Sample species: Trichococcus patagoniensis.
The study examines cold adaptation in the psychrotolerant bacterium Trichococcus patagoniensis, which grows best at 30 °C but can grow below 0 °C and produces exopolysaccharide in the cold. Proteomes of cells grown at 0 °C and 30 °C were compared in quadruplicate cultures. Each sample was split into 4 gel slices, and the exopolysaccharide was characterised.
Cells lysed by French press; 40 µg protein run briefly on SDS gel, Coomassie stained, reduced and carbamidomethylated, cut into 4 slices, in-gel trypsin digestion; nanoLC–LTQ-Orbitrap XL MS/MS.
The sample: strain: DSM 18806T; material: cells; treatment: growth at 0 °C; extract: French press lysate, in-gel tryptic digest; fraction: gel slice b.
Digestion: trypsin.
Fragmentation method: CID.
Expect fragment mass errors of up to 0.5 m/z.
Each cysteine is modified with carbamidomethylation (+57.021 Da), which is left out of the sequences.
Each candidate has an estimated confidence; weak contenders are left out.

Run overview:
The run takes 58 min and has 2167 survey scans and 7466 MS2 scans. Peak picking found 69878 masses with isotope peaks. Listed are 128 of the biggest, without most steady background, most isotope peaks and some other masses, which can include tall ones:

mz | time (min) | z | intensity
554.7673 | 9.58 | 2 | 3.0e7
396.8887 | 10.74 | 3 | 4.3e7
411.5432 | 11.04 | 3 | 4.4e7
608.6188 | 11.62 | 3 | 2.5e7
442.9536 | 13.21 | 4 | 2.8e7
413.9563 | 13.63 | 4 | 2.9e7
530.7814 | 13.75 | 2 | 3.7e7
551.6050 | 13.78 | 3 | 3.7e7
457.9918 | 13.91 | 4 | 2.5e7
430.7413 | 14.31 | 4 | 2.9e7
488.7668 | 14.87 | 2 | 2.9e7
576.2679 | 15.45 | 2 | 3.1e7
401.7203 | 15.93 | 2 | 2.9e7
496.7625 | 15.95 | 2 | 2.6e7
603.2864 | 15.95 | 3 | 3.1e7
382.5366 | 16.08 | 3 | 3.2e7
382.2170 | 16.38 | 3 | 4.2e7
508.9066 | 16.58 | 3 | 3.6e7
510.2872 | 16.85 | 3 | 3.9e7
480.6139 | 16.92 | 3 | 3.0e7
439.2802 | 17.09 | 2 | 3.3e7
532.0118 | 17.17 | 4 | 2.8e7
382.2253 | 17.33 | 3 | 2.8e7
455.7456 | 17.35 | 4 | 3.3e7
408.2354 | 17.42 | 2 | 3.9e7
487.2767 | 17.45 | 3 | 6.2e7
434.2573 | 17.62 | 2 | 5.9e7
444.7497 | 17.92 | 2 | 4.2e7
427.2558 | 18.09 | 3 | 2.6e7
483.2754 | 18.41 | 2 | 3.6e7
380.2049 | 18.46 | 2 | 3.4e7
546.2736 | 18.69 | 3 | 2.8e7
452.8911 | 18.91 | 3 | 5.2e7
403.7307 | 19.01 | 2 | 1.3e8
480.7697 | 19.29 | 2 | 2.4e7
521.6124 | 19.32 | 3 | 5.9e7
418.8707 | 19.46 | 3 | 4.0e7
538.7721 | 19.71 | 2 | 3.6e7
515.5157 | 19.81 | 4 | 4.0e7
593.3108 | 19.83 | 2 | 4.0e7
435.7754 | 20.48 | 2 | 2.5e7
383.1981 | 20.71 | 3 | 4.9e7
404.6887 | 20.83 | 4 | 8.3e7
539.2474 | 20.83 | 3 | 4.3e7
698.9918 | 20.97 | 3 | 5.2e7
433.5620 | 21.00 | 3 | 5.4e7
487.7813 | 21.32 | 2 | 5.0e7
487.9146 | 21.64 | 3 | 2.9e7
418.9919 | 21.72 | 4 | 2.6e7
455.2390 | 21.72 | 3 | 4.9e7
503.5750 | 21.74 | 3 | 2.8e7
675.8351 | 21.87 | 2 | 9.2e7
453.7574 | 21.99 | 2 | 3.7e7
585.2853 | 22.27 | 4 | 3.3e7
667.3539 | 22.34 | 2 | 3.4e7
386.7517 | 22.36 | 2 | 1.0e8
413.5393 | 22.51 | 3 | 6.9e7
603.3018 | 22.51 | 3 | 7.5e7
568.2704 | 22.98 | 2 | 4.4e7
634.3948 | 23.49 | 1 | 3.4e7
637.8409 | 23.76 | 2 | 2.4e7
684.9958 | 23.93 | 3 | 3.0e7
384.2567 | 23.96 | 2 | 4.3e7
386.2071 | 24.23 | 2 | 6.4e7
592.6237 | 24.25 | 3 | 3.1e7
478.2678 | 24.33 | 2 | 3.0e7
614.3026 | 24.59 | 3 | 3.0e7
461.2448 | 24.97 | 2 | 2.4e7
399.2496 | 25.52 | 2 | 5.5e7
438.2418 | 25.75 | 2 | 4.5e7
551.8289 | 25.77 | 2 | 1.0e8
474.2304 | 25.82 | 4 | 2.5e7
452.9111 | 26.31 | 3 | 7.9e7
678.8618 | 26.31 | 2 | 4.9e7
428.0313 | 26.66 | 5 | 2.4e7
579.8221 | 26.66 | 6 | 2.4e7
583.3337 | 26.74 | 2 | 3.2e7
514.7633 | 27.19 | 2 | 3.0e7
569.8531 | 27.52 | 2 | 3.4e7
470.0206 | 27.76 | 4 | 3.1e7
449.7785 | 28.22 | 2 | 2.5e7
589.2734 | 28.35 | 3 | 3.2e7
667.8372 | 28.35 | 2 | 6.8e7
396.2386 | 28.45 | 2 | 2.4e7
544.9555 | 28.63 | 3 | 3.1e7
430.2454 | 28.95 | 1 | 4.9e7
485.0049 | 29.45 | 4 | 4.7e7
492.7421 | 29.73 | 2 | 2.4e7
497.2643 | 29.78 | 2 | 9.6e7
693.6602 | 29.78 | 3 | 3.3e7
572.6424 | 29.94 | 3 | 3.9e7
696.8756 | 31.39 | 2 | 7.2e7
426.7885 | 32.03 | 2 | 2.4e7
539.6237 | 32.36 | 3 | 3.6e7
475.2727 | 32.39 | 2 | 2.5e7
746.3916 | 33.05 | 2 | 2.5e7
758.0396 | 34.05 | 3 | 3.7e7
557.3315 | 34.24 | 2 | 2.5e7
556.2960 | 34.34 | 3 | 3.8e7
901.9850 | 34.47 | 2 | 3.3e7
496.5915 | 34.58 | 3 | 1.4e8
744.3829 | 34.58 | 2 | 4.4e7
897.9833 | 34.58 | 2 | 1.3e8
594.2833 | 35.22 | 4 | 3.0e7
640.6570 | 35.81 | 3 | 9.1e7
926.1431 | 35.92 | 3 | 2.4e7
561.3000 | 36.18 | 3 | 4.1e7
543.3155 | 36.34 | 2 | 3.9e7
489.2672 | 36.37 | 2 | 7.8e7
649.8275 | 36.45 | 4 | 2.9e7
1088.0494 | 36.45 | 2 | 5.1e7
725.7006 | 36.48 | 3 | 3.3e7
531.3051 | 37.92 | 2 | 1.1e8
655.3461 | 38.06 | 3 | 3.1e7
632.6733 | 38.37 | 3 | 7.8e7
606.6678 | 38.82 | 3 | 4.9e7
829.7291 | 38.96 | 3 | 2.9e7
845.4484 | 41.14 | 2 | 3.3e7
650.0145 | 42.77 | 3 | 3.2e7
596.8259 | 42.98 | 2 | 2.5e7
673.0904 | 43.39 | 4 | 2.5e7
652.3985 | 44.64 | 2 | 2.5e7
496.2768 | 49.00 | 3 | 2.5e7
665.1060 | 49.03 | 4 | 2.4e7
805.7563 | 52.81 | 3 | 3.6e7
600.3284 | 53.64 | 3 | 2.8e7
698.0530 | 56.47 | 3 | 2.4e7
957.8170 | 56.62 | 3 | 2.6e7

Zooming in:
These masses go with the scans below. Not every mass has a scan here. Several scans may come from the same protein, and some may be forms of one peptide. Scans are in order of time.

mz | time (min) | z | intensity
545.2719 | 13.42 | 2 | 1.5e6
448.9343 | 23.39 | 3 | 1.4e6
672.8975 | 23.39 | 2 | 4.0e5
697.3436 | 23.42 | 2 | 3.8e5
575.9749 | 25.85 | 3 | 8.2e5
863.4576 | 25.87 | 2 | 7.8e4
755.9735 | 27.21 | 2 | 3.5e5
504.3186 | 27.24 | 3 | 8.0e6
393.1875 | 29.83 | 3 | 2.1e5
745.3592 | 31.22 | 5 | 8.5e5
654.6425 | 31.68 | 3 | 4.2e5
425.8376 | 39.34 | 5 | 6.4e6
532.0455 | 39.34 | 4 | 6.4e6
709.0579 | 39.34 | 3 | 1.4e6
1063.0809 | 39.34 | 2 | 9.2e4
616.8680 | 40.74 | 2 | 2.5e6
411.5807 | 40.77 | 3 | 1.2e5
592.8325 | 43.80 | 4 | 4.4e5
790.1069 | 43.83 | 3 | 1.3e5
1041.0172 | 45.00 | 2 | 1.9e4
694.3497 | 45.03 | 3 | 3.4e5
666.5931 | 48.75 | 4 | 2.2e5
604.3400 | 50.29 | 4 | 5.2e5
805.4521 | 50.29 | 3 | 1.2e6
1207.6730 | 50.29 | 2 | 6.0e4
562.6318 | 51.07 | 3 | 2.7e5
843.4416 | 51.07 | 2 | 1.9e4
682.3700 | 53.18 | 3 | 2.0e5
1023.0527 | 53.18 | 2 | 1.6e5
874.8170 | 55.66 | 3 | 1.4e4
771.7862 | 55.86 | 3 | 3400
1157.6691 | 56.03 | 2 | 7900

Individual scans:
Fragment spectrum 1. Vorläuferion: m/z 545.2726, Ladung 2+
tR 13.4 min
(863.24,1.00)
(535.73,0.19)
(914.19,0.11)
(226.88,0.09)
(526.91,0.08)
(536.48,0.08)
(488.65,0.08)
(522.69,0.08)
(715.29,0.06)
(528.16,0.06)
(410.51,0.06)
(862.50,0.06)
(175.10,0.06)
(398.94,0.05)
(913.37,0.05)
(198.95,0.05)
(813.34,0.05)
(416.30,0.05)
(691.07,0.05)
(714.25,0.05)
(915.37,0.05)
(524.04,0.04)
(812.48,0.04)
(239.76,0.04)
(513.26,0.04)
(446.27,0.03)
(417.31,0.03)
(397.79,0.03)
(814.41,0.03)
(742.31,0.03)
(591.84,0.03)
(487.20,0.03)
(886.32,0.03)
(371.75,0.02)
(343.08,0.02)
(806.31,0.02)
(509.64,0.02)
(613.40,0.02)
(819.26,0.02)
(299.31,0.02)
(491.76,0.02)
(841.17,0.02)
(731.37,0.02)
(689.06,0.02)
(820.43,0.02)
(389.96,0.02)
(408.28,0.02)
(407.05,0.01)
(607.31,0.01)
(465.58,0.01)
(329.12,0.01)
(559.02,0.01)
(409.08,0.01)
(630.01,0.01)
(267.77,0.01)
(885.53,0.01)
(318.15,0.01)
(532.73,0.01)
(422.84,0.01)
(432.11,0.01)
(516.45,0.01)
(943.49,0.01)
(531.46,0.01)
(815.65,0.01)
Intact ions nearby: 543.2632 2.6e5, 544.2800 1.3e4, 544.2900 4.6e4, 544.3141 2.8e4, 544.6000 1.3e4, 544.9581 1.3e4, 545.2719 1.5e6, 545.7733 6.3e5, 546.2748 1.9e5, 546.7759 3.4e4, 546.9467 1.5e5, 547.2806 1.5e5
Fragment assignments:
691.07  y6+
806.31  y7+
863.24  y8+
488.65  y9++
226.88  b2+
886.32  b8+
198.95  a2+
Proposed peptide: IIGDCNNVGK [99%]

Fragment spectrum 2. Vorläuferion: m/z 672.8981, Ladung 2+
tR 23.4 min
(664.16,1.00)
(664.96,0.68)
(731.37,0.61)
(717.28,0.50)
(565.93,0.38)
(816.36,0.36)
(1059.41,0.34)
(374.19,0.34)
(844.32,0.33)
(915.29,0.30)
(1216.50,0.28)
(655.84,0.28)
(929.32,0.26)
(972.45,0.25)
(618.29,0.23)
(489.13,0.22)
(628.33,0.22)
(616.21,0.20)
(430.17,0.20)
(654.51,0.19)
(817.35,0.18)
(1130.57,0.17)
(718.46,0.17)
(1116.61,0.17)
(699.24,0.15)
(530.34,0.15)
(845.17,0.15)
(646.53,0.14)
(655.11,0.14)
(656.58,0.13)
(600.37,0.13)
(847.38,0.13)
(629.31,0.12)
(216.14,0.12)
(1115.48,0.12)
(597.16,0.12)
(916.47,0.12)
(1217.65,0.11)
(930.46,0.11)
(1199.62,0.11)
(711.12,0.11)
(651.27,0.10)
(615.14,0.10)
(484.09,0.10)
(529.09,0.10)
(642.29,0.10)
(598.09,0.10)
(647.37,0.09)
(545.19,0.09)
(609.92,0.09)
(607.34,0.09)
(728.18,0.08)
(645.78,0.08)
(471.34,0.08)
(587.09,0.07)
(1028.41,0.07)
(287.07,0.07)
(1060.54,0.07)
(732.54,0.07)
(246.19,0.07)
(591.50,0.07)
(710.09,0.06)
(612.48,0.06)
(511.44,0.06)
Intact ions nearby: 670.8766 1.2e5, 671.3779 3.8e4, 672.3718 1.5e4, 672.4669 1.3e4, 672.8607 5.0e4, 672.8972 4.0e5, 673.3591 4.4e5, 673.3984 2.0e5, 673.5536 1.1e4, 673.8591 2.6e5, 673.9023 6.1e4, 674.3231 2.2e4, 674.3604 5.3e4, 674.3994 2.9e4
Fragment assignments:
246.19  y2+
430.17  y4+
545.19  y5+
717.28  y7+
816.36  y8+
929.32  y9+
1115.48  y11+
1216.50  y12+
529.09  b5+
628.33  b6+
699.24  b7+
915.29  b9+
1199.62  y12-NH3+
664.16  parent-H2O++
718.46  y7+ isotope
817.35  y8+ isotope
916.47  b9+ isotope
930.46  y9+ isotope
1217.65  y12+ isotope
Proposed peptide: KTSVLVATDIAAR [99%]

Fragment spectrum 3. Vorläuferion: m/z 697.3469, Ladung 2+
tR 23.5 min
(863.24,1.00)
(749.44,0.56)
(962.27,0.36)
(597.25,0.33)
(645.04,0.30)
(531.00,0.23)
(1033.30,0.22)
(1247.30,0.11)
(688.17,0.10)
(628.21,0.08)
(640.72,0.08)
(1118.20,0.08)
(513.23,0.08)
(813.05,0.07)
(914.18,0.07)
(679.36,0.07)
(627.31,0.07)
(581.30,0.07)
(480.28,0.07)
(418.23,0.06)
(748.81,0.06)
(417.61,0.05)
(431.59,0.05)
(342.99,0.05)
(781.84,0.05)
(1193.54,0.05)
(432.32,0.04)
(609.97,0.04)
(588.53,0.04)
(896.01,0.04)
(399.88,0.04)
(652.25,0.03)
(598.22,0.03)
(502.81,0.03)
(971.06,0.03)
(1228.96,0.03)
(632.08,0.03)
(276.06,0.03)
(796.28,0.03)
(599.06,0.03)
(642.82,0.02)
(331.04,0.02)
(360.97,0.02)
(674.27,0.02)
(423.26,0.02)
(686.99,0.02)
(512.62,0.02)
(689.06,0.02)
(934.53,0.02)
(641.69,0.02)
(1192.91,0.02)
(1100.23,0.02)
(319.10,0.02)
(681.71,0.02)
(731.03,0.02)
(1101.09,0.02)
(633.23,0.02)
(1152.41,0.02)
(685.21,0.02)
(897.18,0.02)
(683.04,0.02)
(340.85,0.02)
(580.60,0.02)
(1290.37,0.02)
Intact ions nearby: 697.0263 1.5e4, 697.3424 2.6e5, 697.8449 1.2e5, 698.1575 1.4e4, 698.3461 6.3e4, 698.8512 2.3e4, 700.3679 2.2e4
Fragment assignments:
276.06  y2+
652.25  y6+
863.24  y8+
962.27  y9+
1033.30  y10+
597.25  y11++
640.72  y12++
360.97  b3+
531.00  b5+
645.04  b6+
813.05  b8+
914.18  b9+
1118.20  b11+
1247.30  b12+
342.99  b3-H2O+
796.28  b8-NH3+
688.17  parent-H2O++
Proposed peptide: ISCAVNPATGFEK [99%]

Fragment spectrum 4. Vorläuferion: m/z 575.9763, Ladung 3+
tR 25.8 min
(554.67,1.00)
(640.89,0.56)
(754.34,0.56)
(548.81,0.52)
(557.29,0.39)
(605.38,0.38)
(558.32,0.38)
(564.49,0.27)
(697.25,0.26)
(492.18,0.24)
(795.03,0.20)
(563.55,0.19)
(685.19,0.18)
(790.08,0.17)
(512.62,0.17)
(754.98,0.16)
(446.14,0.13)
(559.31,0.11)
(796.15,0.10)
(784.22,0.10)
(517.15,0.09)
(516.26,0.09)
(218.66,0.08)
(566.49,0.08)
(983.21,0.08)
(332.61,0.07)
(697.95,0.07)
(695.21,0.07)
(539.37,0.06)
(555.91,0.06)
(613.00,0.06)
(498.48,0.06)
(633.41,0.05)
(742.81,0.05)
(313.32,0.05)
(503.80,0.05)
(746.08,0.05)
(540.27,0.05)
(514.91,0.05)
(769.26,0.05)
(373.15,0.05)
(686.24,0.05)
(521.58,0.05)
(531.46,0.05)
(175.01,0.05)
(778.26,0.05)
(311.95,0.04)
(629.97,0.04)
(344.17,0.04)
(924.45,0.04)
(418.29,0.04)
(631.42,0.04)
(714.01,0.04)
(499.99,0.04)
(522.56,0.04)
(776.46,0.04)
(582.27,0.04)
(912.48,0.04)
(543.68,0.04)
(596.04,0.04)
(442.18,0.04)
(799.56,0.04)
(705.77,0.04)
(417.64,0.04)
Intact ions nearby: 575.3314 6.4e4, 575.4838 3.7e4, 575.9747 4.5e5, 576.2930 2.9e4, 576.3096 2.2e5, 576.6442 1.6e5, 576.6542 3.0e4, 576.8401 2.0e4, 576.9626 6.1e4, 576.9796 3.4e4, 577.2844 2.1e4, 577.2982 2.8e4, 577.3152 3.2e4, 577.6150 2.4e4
Fragment assignments:
175.01  y1+
516.26  y5+
492.18  y10++
548.81  y11++
605.38  y12++
640.89  y13++
697.25  y14++
754.34  y15++
790.08  y16++
446.14  b4+
517.15  b5+
512.62  b10++
776.46  b16++
685.19  y7-NH3+
686.24  y7-NH3+ isotope
Proposed peptide: M[+15.9949]ANLAIIGSHSVNGVAR [99%]

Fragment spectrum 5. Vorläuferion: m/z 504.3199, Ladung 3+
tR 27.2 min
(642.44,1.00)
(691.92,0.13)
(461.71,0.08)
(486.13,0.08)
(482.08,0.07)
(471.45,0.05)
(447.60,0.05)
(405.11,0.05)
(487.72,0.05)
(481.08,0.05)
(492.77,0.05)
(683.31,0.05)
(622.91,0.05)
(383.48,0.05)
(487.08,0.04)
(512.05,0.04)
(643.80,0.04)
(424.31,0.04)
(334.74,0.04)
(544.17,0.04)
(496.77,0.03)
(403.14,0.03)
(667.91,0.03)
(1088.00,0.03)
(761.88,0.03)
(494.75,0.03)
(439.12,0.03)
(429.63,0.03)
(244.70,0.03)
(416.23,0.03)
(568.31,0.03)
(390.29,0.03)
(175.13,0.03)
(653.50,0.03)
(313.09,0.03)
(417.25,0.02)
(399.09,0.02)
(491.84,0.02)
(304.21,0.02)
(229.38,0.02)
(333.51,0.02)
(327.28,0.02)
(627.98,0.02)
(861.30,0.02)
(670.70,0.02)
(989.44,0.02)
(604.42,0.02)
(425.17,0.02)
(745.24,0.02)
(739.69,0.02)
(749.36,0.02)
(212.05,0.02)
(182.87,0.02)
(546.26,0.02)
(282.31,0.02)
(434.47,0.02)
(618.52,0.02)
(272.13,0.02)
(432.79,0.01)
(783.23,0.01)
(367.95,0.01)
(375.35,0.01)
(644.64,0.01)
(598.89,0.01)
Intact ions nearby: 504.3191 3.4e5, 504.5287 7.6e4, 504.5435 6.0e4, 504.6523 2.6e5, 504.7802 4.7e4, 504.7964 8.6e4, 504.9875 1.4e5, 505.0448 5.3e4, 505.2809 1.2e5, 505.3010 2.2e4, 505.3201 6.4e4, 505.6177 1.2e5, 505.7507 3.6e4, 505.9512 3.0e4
Fragment assignments:
494.75  y8++
642.44  y11++
691.92  y12++
461.71  y12+++
424.31  b4+
Proposed peptide: KVPVVKDQPFLLK [99%]

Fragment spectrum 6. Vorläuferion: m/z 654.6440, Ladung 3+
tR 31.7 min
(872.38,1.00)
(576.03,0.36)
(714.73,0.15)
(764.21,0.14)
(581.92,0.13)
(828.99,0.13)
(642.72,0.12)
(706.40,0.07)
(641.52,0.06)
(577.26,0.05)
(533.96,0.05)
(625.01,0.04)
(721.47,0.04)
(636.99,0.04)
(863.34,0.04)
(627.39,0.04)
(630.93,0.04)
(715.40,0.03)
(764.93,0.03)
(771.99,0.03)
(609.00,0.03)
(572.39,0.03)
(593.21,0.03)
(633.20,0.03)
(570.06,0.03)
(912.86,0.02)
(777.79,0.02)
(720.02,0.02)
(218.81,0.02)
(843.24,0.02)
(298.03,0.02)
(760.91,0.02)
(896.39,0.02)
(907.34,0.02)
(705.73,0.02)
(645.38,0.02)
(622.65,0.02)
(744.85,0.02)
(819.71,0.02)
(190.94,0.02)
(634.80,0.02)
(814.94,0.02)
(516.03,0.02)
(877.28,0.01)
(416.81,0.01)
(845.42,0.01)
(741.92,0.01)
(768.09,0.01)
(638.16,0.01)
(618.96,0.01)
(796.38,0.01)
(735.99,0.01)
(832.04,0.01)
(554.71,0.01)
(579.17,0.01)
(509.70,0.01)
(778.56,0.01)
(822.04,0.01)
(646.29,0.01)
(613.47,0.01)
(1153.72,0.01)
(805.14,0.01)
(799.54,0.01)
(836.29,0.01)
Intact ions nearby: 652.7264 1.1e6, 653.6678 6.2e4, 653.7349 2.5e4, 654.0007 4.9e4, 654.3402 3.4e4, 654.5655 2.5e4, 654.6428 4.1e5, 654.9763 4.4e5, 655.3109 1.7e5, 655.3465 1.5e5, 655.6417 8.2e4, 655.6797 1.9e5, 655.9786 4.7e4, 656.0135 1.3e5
Fragment assignments:
714.73  y11++
764.21  y12++
828.99  y13++
872.38  y14++
581.92  y14+++
642.72  y10-NH3++
576.03  y14-H2O+++
Proposed peptide: AFSEVQM[+15.9949]SGLWDEYKR [90%]

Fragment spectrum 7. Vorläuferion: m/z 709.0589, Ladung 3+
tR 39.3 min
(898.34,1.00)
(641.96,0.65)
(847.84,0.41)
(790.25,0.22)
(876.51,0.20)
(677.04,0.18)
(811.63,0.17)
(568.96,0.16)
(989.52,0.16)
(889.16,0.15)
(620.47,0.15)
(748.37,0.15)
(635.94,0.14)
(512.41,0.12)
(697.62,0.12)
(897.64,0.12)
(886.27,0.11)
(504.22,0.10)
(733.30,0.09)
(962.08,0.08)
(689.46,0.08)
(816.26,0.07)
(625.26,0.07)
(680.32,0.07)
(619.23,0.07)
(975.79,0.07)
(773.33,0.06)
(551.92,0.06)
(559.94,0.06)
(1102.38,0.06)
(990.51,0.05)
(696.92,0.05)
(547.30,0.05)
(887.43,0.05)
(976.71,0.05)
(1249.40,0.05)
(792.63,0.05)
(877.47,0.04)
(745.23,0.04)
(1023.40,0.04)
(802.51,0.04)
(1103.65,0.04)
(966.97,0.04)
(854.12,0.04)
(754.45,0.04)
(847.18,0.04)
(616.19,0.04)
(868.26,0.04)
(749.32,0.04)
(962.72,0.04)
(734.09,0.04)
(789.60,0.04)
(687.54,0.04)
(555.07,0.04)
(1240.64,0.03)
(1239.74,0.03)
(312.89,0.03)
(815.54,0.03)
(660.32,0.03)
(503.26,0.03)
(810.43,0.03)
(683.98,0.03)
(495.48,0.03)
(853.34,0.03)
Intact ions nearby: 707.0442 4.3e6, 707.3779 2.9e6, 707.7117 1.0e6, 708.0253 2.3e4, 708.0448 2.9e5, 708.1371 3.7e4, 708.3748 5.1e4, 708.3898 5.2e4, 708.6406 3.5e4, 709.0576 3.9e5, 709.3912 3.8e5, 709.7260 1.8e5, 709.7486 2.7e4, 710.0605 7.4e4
Fragment assignments:
504.22  y4+
619.23  y5+
748.37  y6+
876.51  y7+
989.52  y8+
551.92  y9++
1239.74  y10+
620.47  y10++
677.04  y11++
733.30  y12++
790.25  y13++
847.84  y14++
898.34  y15++
962.08  y16++
641.96  y16+++
547.30  b5+
660.32  b6+
773.33  b7+
512.41  b9++
568.96  b10++
625.26  b11++
689.46  b12++
811.63  b14++
889.16  y15-H2O++
749.32  y6+ isotope
877.47  y7+ isotope
990.51  y8+ isotope
Proposed peptide: SDKTDLLIHLLKEDTVER [99%]

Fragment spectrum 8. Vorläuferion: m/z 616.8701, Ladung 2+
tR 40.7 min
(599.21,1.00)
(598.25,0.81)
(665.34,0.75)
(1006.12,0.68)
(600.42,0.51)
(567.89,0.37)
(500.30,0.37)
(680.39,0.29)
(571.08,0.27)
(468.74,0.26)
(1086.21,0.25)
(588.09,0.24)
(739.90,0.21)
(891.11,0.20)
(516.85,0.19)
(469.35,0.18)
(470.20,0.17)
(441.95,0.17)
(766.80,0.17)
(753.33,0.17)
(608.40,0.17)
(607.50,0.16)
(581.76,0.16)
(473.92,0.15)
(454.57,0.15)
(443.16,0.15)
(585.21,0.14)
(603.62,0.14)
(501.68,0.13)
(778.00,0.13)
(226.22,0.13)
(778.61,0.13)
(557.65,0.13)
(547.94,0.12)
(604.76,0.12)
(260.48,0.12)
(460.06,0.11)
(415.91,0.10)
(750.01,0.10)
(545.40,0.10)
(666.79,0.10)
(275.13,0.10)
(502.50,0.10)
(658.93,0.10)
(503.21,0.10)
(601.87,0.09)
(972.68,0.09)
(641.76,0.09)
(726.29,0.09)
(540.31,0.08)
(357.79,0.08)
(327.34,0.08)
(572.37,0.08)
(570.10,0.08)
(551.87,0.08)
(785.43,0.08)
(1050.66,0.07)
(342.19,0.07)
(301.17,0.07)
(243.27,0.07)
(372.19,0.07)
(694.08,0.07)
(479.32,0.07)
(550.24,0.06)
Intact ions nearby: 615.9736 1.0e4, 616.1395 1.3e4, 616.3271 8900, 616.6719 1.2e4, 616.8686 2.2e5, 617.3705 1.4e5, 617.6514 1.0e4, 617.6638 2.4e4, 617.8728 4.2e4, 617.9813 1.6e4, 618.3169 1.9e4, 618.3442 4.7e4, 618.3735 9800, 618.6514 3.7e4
Fragment assignments:
665.34  y6+
778.00  y7+
891.11  y8+
1006.12  y9+
567.89  b5+
1086.21  b10+
550.24  b5-H2O+
607.50  parent-H2O++
Proposed peptide: LLDLIGQGYIK [99%]

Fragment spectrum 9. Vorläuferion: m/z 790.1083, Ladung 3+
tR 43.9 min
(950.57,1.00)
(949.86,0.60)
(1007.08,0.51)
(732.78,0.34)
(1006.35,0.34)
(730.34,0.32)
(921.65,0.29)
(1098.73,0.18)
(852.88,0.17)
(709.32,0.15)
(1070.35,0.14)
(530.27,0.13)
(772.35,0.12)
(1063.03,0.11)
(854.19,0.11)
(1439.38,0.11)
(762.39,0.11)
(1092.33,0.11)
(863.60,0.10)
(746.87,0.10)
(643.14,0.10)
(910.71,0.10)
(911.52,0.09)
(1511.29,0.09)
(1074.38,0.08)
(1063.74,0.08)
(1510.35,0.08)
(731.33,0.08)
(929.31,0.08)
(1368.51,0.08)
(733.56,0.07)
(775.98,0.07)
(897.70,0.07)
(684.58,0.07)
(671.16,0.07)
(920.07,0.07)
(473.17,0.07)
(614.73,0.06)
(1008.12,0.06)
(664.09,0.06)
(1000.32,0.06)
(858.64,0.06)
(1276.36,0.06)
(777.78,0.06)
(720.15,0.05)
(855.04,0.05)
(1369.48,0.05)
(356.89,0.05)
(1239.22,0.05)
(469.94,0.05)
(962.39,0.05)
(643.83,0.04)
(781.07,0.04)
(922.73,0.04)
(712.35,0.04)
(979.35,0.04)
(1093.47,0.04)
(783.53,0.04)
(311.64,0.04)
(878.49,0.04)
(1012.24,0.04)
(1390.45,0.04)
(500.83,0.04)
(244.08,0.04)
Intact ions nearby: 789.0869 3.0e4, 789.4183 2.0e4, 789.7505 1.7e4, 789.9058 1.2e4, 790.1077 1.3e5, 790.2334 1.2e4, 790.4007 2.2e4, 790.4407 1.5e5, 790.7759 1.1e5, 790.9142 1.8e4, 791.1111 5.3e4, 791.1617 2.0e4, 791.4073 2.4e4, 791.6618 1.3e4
Fragment assignments:
473.17  y4+
530.27  y5+
643.14  y6+
730.34  y7+
929.31  y9+
1000.32  y10+
500.83  y10++
1276.36  y12+
852.88  y16++
921.65  y17++
614.73  y17+++
949.86  y18++
1006.35  y19++
1063.03  y20++
709.32  y20+++
1098.73  y21++
732.78  y21+++
244.08  b3+
664.09  b7+
878.49  b9+
979.35  b10+
1092.33  b11+
1368.51  b13+
684.58  b13++
1439.38  b14+
720.15  b14++
863.60  b17++
920.07  b18++
712.35  y7-H2O+
1074.38  b11-H2O+
746.87  b15-H2O++
854.19  b17-H2O++
910.71  b18-H2O++
731.33  y7+ isotope
1093.47  b11+ isotope
1369.48  b13+ isotope
Proposed peptide: TAALIGHDVTLFEAAKSLGGQLR [99%]

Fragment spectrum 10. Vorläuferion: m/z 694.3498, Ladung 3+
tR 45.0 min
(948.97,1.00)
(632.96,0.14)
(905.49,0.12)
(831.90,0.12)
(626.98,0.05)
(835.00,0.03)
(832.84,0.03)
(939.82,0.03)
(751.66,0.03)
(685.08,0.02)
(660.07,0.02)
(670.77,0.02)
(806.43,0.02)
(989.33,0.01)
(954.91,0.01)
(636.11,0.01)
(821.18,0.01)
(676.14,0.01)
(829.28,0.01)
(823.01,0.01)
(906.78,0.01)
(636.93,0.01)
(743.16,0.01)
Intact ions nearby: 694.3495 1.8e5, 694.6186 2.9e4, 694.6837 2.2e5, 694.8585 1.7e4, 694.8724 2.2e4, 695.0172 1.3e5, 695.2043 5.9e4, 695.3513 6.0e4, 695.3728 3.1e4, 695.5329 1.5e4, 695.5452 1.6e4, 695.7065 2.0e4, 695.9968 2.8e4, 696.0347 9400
Fragment assignments:
831.90  y14++
905.49  y15++
948.97  y16++
632.96  y16+++
Proposed peptide: AISFCDETEAALLRDIEK [90%]

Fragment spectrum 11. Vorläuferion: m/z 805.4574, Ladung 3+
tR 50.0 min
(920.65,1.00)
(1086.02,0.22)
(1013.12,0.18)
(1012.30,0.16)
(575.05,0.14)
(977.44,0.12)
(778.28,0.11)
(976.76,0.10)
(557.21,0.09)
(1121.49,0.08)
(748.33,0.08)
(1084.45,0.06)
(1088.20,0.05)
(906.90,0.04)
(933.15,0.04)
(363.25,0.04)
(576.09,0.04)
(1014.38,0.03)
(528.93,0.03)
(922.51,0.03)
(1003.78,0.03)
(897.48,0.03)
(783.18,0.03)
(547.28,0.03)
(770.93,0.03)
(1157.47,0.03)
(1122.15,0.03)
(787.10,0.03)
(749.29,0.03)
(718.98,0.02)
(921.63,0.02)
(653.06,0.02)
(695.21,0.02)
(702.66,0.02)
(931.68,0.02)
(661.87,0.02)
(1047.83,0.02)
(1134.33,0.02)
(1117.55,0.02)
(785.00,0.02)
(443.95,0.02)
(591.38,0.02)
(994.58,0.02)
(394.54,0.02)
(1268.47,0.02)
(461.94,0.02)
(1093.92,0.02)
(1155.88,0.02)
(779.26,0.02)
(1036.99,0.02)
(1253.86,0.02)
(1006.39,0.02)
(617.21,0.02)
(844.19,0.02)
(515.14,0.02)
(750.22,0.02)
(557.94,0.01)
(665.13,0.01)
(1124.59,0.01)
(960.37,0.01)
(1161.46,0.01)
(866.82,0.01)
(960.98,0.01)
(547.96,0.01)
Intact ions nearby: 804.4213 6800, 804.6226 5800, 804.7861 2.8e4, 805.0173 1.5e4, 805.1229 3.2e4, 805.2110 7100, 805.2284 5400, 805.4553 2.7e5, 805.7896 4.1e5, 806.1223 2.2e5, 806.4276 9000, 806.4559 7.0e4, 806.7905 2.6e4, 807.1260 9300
Fragment assignments:
931.68  y10+
695.21  y14++
920.65  y18++
977.44  y19++
1012.30  y20++
1086.02  y21++
1121.49  y22++
748.33  y22+++
1157.47  y23++
575.05  b6+
1014.38  b20++
557.21  b6-H2O+
363.25  a4+
547.28  a6+
576.09  b6+ isotope
Proposed peptide: TAAFALPILQNLTEEGTAGKGAIK [99%]

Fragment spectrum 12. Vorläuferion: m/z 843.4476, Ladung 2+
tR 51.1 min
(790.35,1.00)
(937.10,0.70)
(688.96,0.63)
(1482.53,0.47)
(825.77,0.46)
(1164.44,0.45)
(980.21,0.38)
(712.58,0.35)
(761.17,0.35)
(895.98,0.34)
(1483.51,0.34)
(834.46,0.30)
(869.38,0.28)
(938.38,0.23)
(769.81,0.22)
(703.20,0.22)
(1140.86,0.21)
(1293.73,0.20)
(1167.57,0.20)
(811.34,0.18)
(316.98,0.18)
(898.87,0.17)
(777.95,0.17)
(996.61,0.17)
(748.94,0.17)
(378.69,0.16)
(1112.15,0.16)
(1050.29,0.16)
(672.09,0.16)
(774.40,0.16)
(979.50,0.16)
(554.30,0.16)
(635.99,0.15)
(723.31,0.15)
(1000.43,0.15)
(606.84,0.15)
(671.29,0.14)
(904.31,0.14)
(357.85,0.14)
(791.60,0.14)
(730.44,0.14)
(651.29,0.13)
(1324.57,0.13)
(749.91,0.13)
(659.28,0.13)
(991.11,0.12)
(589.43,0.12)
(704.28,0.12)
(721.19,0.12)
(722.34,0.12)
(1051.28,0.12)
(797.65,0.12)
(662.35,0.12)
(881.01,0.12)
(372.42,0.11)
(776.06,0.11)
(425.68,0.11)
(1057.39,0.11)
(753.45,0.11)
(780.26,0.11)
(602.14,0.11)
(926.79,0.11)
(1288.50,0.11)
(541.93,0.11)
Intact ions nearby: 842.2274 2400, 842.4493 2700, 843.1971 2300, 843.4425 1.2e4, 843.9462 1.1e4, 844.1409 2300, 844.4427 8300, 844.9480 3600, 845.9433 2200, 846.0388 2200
Fragment assignments:
316.98  y3+
688.96  y6+
790.35  y7+
937.10  y8+
1050.29  y9+
1164.44  y10+
1293.73  y11+
777.95  y13++
635.99  b5+
748.94  b6+
895.98  b7+
1482.53  b12+
671.29  y6-H2O+
672.09  y6-NH3+
980.21  b8-NH3+
721.19  a6+ or y12++
834.46  parent-H2O++
1051.28  y9+ isotope
1483.51  b12+ isotope
Proposed peptide: MNFENLFTPFKIGK [99%]

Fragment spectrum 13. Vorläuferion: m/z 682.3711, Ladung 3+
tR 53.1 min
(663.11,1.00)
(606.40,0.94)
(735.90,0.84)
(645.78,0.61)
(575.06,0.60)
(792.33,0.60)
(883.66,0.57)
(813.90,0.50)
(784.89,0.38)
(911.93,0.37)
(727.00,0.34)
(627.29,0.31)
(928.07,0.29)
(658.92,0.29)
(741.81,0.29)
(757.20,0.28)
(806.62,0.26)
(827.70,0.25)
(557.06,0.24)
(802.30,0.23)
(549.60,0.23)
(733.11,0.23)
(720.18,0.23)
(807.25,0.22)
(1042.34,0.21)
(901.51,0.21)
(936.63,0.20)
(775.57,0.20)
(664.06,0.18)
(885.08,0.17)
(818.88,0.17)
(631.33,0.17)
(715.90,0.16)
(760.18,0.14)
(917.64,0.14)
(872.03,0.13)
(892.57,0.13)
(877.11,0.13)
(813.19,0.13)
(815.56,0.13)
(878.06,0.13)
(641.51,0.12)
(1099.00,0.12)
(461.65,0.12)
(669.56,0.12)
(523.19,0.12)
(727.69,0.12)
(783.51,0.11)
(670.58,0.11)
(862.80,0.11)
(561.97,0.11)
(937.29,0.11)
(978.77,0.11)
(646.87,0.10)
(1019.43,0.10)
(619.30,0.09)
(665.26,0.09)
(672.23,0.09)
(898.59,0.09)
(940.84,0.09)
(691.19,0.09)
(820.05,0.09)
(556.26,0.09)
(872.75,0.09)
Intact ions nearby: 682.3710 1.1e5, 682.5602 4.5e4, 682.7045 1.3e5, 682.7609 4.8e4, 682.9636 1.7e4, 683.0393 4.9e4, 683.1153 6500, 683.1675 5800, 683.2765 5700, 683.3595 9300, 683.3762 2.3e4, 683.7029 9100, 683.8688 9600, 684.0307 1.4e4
Against scan 11, this peptide measures about 369.26 Da lighter. Shifted by that mass, divided by the ion's charge: scan 11's y18++ to 735.90 (y14++ here), y21++ to 901.51 (y17++ here), y22++ to 937.29 (y18++ here).
Fragment assignments:
691.19  y7+
792.33  y8+
1019.43  y10+
735.90  y14++
901.51  y17++
937.29  y18++
672.23  b7+
898.59  b9+
627.29  b12++
807.25  b15++
Proposed peptide: TAAFALPILQNLTEEGTAGK [99%]

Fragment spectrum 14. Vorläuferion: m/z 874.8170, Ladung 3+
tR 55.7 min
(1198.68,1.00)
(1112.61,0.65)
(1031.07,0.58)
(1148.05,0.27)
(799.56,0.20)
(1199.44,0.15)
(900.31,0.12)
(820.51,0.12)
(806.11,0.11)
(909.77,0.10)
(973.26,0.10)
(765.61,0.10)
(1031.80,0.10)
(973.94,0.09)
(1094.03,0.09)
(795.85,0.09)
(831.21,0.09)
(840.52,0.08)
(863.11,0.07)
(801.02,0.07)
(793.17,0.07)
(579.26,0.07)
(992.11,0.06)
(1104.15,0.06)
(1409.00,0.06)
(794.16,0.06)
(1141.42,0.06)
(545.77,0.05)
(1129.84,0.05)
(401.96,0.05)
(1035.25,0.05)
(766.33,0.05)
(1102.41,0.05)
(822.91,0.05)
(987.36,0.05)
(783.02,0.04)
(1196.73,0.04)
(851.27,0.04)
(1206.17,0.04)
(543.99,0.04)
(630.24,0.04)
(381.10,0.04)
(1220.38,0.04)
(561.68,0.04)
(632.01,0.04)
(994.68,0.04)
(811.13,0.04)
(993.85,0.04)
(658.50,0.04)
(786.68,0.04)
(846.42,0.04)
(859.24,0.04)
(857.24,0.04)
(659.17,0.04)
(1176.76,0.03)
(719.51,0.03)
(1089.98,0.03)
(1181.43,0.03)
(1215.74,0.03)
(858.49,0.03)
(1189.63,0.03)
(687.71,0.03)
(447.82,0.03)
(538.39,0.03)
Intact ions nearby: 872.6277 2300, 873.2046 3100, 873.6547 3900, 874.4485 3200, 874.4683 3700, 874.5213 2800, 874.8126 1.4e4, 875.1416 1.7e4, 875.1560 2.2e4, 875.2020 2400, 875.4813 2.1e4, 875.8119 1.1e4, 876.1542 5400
Fragment assignments:
719.51  y7+
806.11  y8+
909.77  y18++
973.94  y19++
1031.07  y20++
1112.61  y21++
1148.05  y22++
1198.68  y23++
799.56  y23+++
831.21  y24-H2O+++
Proposed peptide: LITAYDQPALGAVYKLVSIADESGK [90%]

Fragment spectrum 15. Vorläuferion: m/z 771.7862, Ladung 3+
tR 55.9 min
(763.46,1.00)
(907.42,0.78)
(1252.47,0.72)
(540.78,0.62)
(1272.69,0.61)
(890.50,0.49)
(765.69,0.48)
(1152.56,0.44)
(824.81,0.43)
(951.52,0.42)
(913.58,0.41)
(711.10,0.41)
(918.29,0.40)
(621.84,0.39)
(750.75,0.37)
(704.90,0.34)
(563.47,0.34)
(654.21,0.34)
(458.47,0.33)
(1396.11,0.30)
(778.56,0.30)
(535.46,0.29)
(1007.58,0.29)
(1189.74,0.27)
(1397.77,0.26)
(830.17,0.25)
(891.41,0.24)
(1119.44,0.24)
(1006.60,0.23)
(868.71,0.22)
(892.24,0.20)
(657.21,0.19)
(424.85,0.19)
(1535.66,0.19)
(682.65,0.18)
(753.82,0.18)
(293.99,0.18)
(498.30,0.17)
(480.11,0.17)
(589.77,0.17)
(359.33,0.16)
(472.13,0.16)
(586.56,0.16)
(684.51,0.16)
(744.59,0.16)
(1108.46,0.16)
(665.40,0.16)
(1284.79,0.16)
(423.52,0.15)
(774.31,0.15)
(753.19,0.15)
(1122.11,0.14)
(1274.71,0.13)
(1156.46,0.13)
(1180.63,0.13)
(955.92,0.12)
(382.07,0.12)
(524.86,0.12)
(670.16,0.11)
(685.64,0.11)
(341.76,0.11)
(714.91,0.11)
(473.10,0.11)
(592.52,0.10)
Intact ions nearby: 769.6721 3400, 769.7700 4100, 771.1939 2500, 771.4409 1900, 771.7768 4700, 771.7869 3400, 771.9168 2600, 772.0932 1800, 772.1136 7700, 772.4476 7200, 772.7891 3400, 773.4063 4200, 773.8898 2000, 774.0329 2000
Fragment assignments:
480.11  y4+
665.40  y6+
778.56  y7+
1006.60  y9+
654.21  b13++
824.81  b16++
907.42  y17++ or b10-H2O+
765.69  parent-H2O+++
Proposed peptide: GTDILVATPGRLLDLIGQGYIK [90%]

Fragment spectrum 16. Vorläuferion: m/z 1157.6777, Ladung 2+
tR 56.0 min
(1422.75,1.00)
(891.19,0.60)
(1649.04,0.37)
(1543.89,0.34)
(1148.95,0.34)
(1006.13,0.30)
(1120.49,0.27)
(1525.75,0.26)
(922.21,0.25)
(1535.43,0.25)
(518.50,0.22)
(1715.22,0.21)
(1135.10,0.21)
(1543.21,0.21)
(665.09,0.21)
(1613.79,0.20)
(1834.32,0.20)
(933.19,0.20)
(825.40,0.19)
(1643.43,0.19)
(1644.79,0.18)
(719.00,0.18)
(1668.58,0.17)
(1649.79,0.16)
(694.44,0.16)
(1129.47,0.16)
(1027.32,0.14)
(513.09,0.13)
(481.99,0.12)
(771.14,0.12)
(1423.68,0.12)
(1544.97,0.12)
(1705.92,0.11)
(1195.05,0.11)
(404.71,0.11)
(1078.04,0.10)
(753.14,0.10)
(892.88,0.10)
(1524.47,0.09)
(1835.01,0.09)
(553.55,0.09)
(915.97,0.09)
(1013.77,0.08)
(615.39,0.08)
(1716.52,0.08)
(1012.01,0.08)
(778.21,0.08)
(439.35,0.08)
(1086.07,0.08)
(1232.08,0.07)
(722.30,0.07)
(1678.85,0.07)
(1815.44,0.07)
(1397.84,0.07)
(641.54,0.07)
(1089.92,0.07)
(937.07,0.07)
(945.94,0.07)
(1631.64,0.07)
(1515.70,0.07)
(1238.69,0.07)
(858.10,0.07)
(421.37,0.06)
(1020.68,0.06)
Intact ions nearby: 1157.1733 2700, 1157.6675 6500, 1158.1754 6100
Fragment assignments:
665.09  y6+
778.21  y7+
891.19  y8+
1006.13  y9+
858.10  y16++
1020.68  y19++
1078.04  y20++
771.14  b8+
1422.75  b14+
1649.04  b16+
1705.92  b17+
945.94  b19++
1525.75  y14-NH3+
937.07  b19-H2O++
1148.95  parent-NH3++
1423.68  b14+ isotope
Proposed peptide: GTDILVATPGRLLDLIGQGYIK isolated at M+1 [99%]

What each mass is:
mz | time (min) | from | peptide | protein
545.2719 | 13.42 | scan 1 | IIGDCNNVGK | 2,4-dienoyl-CoA reductase-like NADH-dependent reductase (Old Yellow Enzyme family) (A0A2T5IEG9)
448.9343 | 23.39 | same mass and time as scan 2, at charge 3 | KTSVLVATDIAAR | ATP-dependent RNA helicase CshA (A0A2T5IGJ4)
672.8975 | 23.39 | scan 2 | KTSVLVATDIAAR | ATP-dependent RNA helicase CshA (A0A2T5IGJ4)
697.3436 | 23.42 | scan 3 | ISCAVNPATGFEK | 2,4-dienoyl-CoA reductase-like NADH-dependent reductase (Old Yellow Enzyme family) (A0A2T5IEG9)
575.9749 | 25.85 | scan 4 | M[+15.9949]ANLAIIGSHSVNGVAR | Alpha-1,4 glucan phosphorylase (A0A2T5IN29)
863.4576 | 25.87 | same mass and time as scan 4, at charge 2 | M[+15.9949]ANLAIIGSHSVNGVAR | Alpha-1,4 glucan phosphorylase (A0A2T5IN29)
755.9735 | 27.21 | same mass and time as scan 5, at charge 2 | KVPVVKDQPFLLK | ATP-dependent RNA helicase CshA (A0A2T5IGJ4)
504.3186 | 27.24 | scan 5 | KVPVVKDQPFLLK | ATP-dependent RNA helicase CshA (A0A2T5IGJ4)
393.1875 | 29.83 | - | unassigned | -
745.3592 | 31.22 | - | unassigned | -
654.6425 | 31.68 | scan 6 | AFSEVQM[+15.9949]SGLWDEYKR | Nicotinate phosphoribosyltransferase (A0A2T5IMK1)
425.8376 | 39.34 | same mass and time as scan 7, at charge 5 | SDKTDLLIHLLKEDTVER | ATP-dependent RNA helicase CshA (A0A2T5IGJ4)
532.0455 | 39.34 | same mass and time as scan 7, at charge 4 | SDKTDLLIHLLKEDTVER | ATP-dependent RNA helicase CshA (A0A2T5IGJ4)
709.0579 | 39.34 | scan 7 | SDKTDLLIHLLKEDTVER | ATP-dependent RNA helicase CshA (A0A2T5IGJ4)
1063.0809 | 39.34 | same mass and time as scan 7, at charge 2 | SDKTDLLIHLLKEDTVER | ATP-dependent RNA helicase CshA (A0A2T5IGJ4)
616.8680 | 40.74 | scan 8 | LLDLIGQGYIK | ATP-dependent RNA helicase CshA (A0A2T5IGJ4)
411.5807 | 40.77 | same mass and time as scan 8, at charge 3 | LLDLIGQGYIK | ATP-dependent RNA helicase CshA (A0A2T5IGJ4)
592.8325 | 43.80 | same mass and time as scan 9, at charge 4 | TAALIGHDVTLFEAAKSLGGQLR | 2,4-dienoyl-CoA reductase-like NADH-dependent reductase (Old Yellow Enzyme family) (A0A2T5IEG9)
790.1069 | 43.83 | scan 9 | TAALIGHDVTLFEAAKSLGGQLR | 2,4-dienoyl-CoA reductase-like NADH-dependent reductase (Old Yellow Enzyme family) (A0A2T5IEG9)
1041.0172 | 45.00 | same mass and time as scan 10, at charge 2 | AISFCDETEAALLRDIEK | ATP-dependent RNA helicase CshA (A0A2T5IGJ4)
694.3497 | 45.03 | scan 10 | AISFCDETEAALLRDIEK | ATP-dependent RNA helicase CshA (A0A2T5IGJ4)
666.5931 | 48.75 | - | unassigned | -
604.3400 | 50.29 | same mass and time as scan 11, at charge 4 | TAAFALPILQNLTEEGTAGKGAIK | ATP-dependent RNA helicase CshA (A0A2T5IGJ4)
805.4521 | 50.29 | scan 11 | TAAFALPILQNLTEEGTAGKGAIK | ATP-dependent RNA helicase CshA (A0A2T5IGJ4)
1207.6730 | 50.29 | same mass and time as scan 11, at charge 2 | TAAFALPILQNLTEEGTAGKGAIK | ATP-dependent RNA helicase CshA (A0A2T5IGJ4)
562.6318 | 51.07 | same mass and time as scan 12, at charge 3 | MNFENLFTPFKIGK | 2,4-dienoyl-CoA reductase-like NADH-dependent reductase (Old Yellow Enzyme family) (A0A2T5IEG9)
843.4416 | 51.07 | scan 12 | MNFENLFTPFKIGK | 2,4-dienoyl-CoA reductase-like NADH-dependent reductase (Old Yellow Enzyme family) (A0A2T5IEG9)
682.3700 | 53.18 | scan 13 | TAAFALPILQNLTEEGTAGK | ATP-dependent RNA helicase CshA (A0A2T5IGJ4)
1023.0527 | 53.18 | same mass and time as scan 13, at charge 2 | TAAFALPILQNLTEEGTAGK | ATP-dependent RNA helicase CshA (A0A2T5IGJ4)
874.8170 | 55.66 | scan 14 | LITAYDQPALGAVYKLVSIADESGK | Nicotinate phosphoribosyltransferase (A0A2T5IMK1)
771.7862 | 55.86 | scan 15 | GTDILVATPGRLLDLIGQGYIK | ATP-dependent RNA helicase CshA (A0A2T5IGJ4)
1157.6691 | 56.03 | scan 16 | GTDILVATPGRLLDLIGQGYIK isolated at M+1 | ATP-dependent RNA helicase CshA (A0A2T5IGJ4)

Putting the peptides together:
- Scans 1, 3, 9 and 12: 4 peptides of 2,4-dienoyl-CoA reductase-like NADH-dependent reductase (Old Yellow Enzyme family) (C8U37_11831, A0A2T5IEG9). These scans cover residues 1-14, 360-372, 400-422 and 619-628 of its 644 residues.
- Scans 2, 5, 7, 8, 10, 11, 13, 15 and 16: 8 peptides of ATP-dependent RNA helicase CshA (C8U37_11537, A0A2T5IGJ4). These scans cover residues 52-75, 123-144, 228-245, 293-305, 343-360 and 365-377 of its 427 residues.
- Scans 6 and 14: 2 peptides of Nicotinate phosphoribosyltransferase (C8U37_106171, A0A2T5IMK1). These scans cover residues 319-343 and 438-453 of its 494 residues.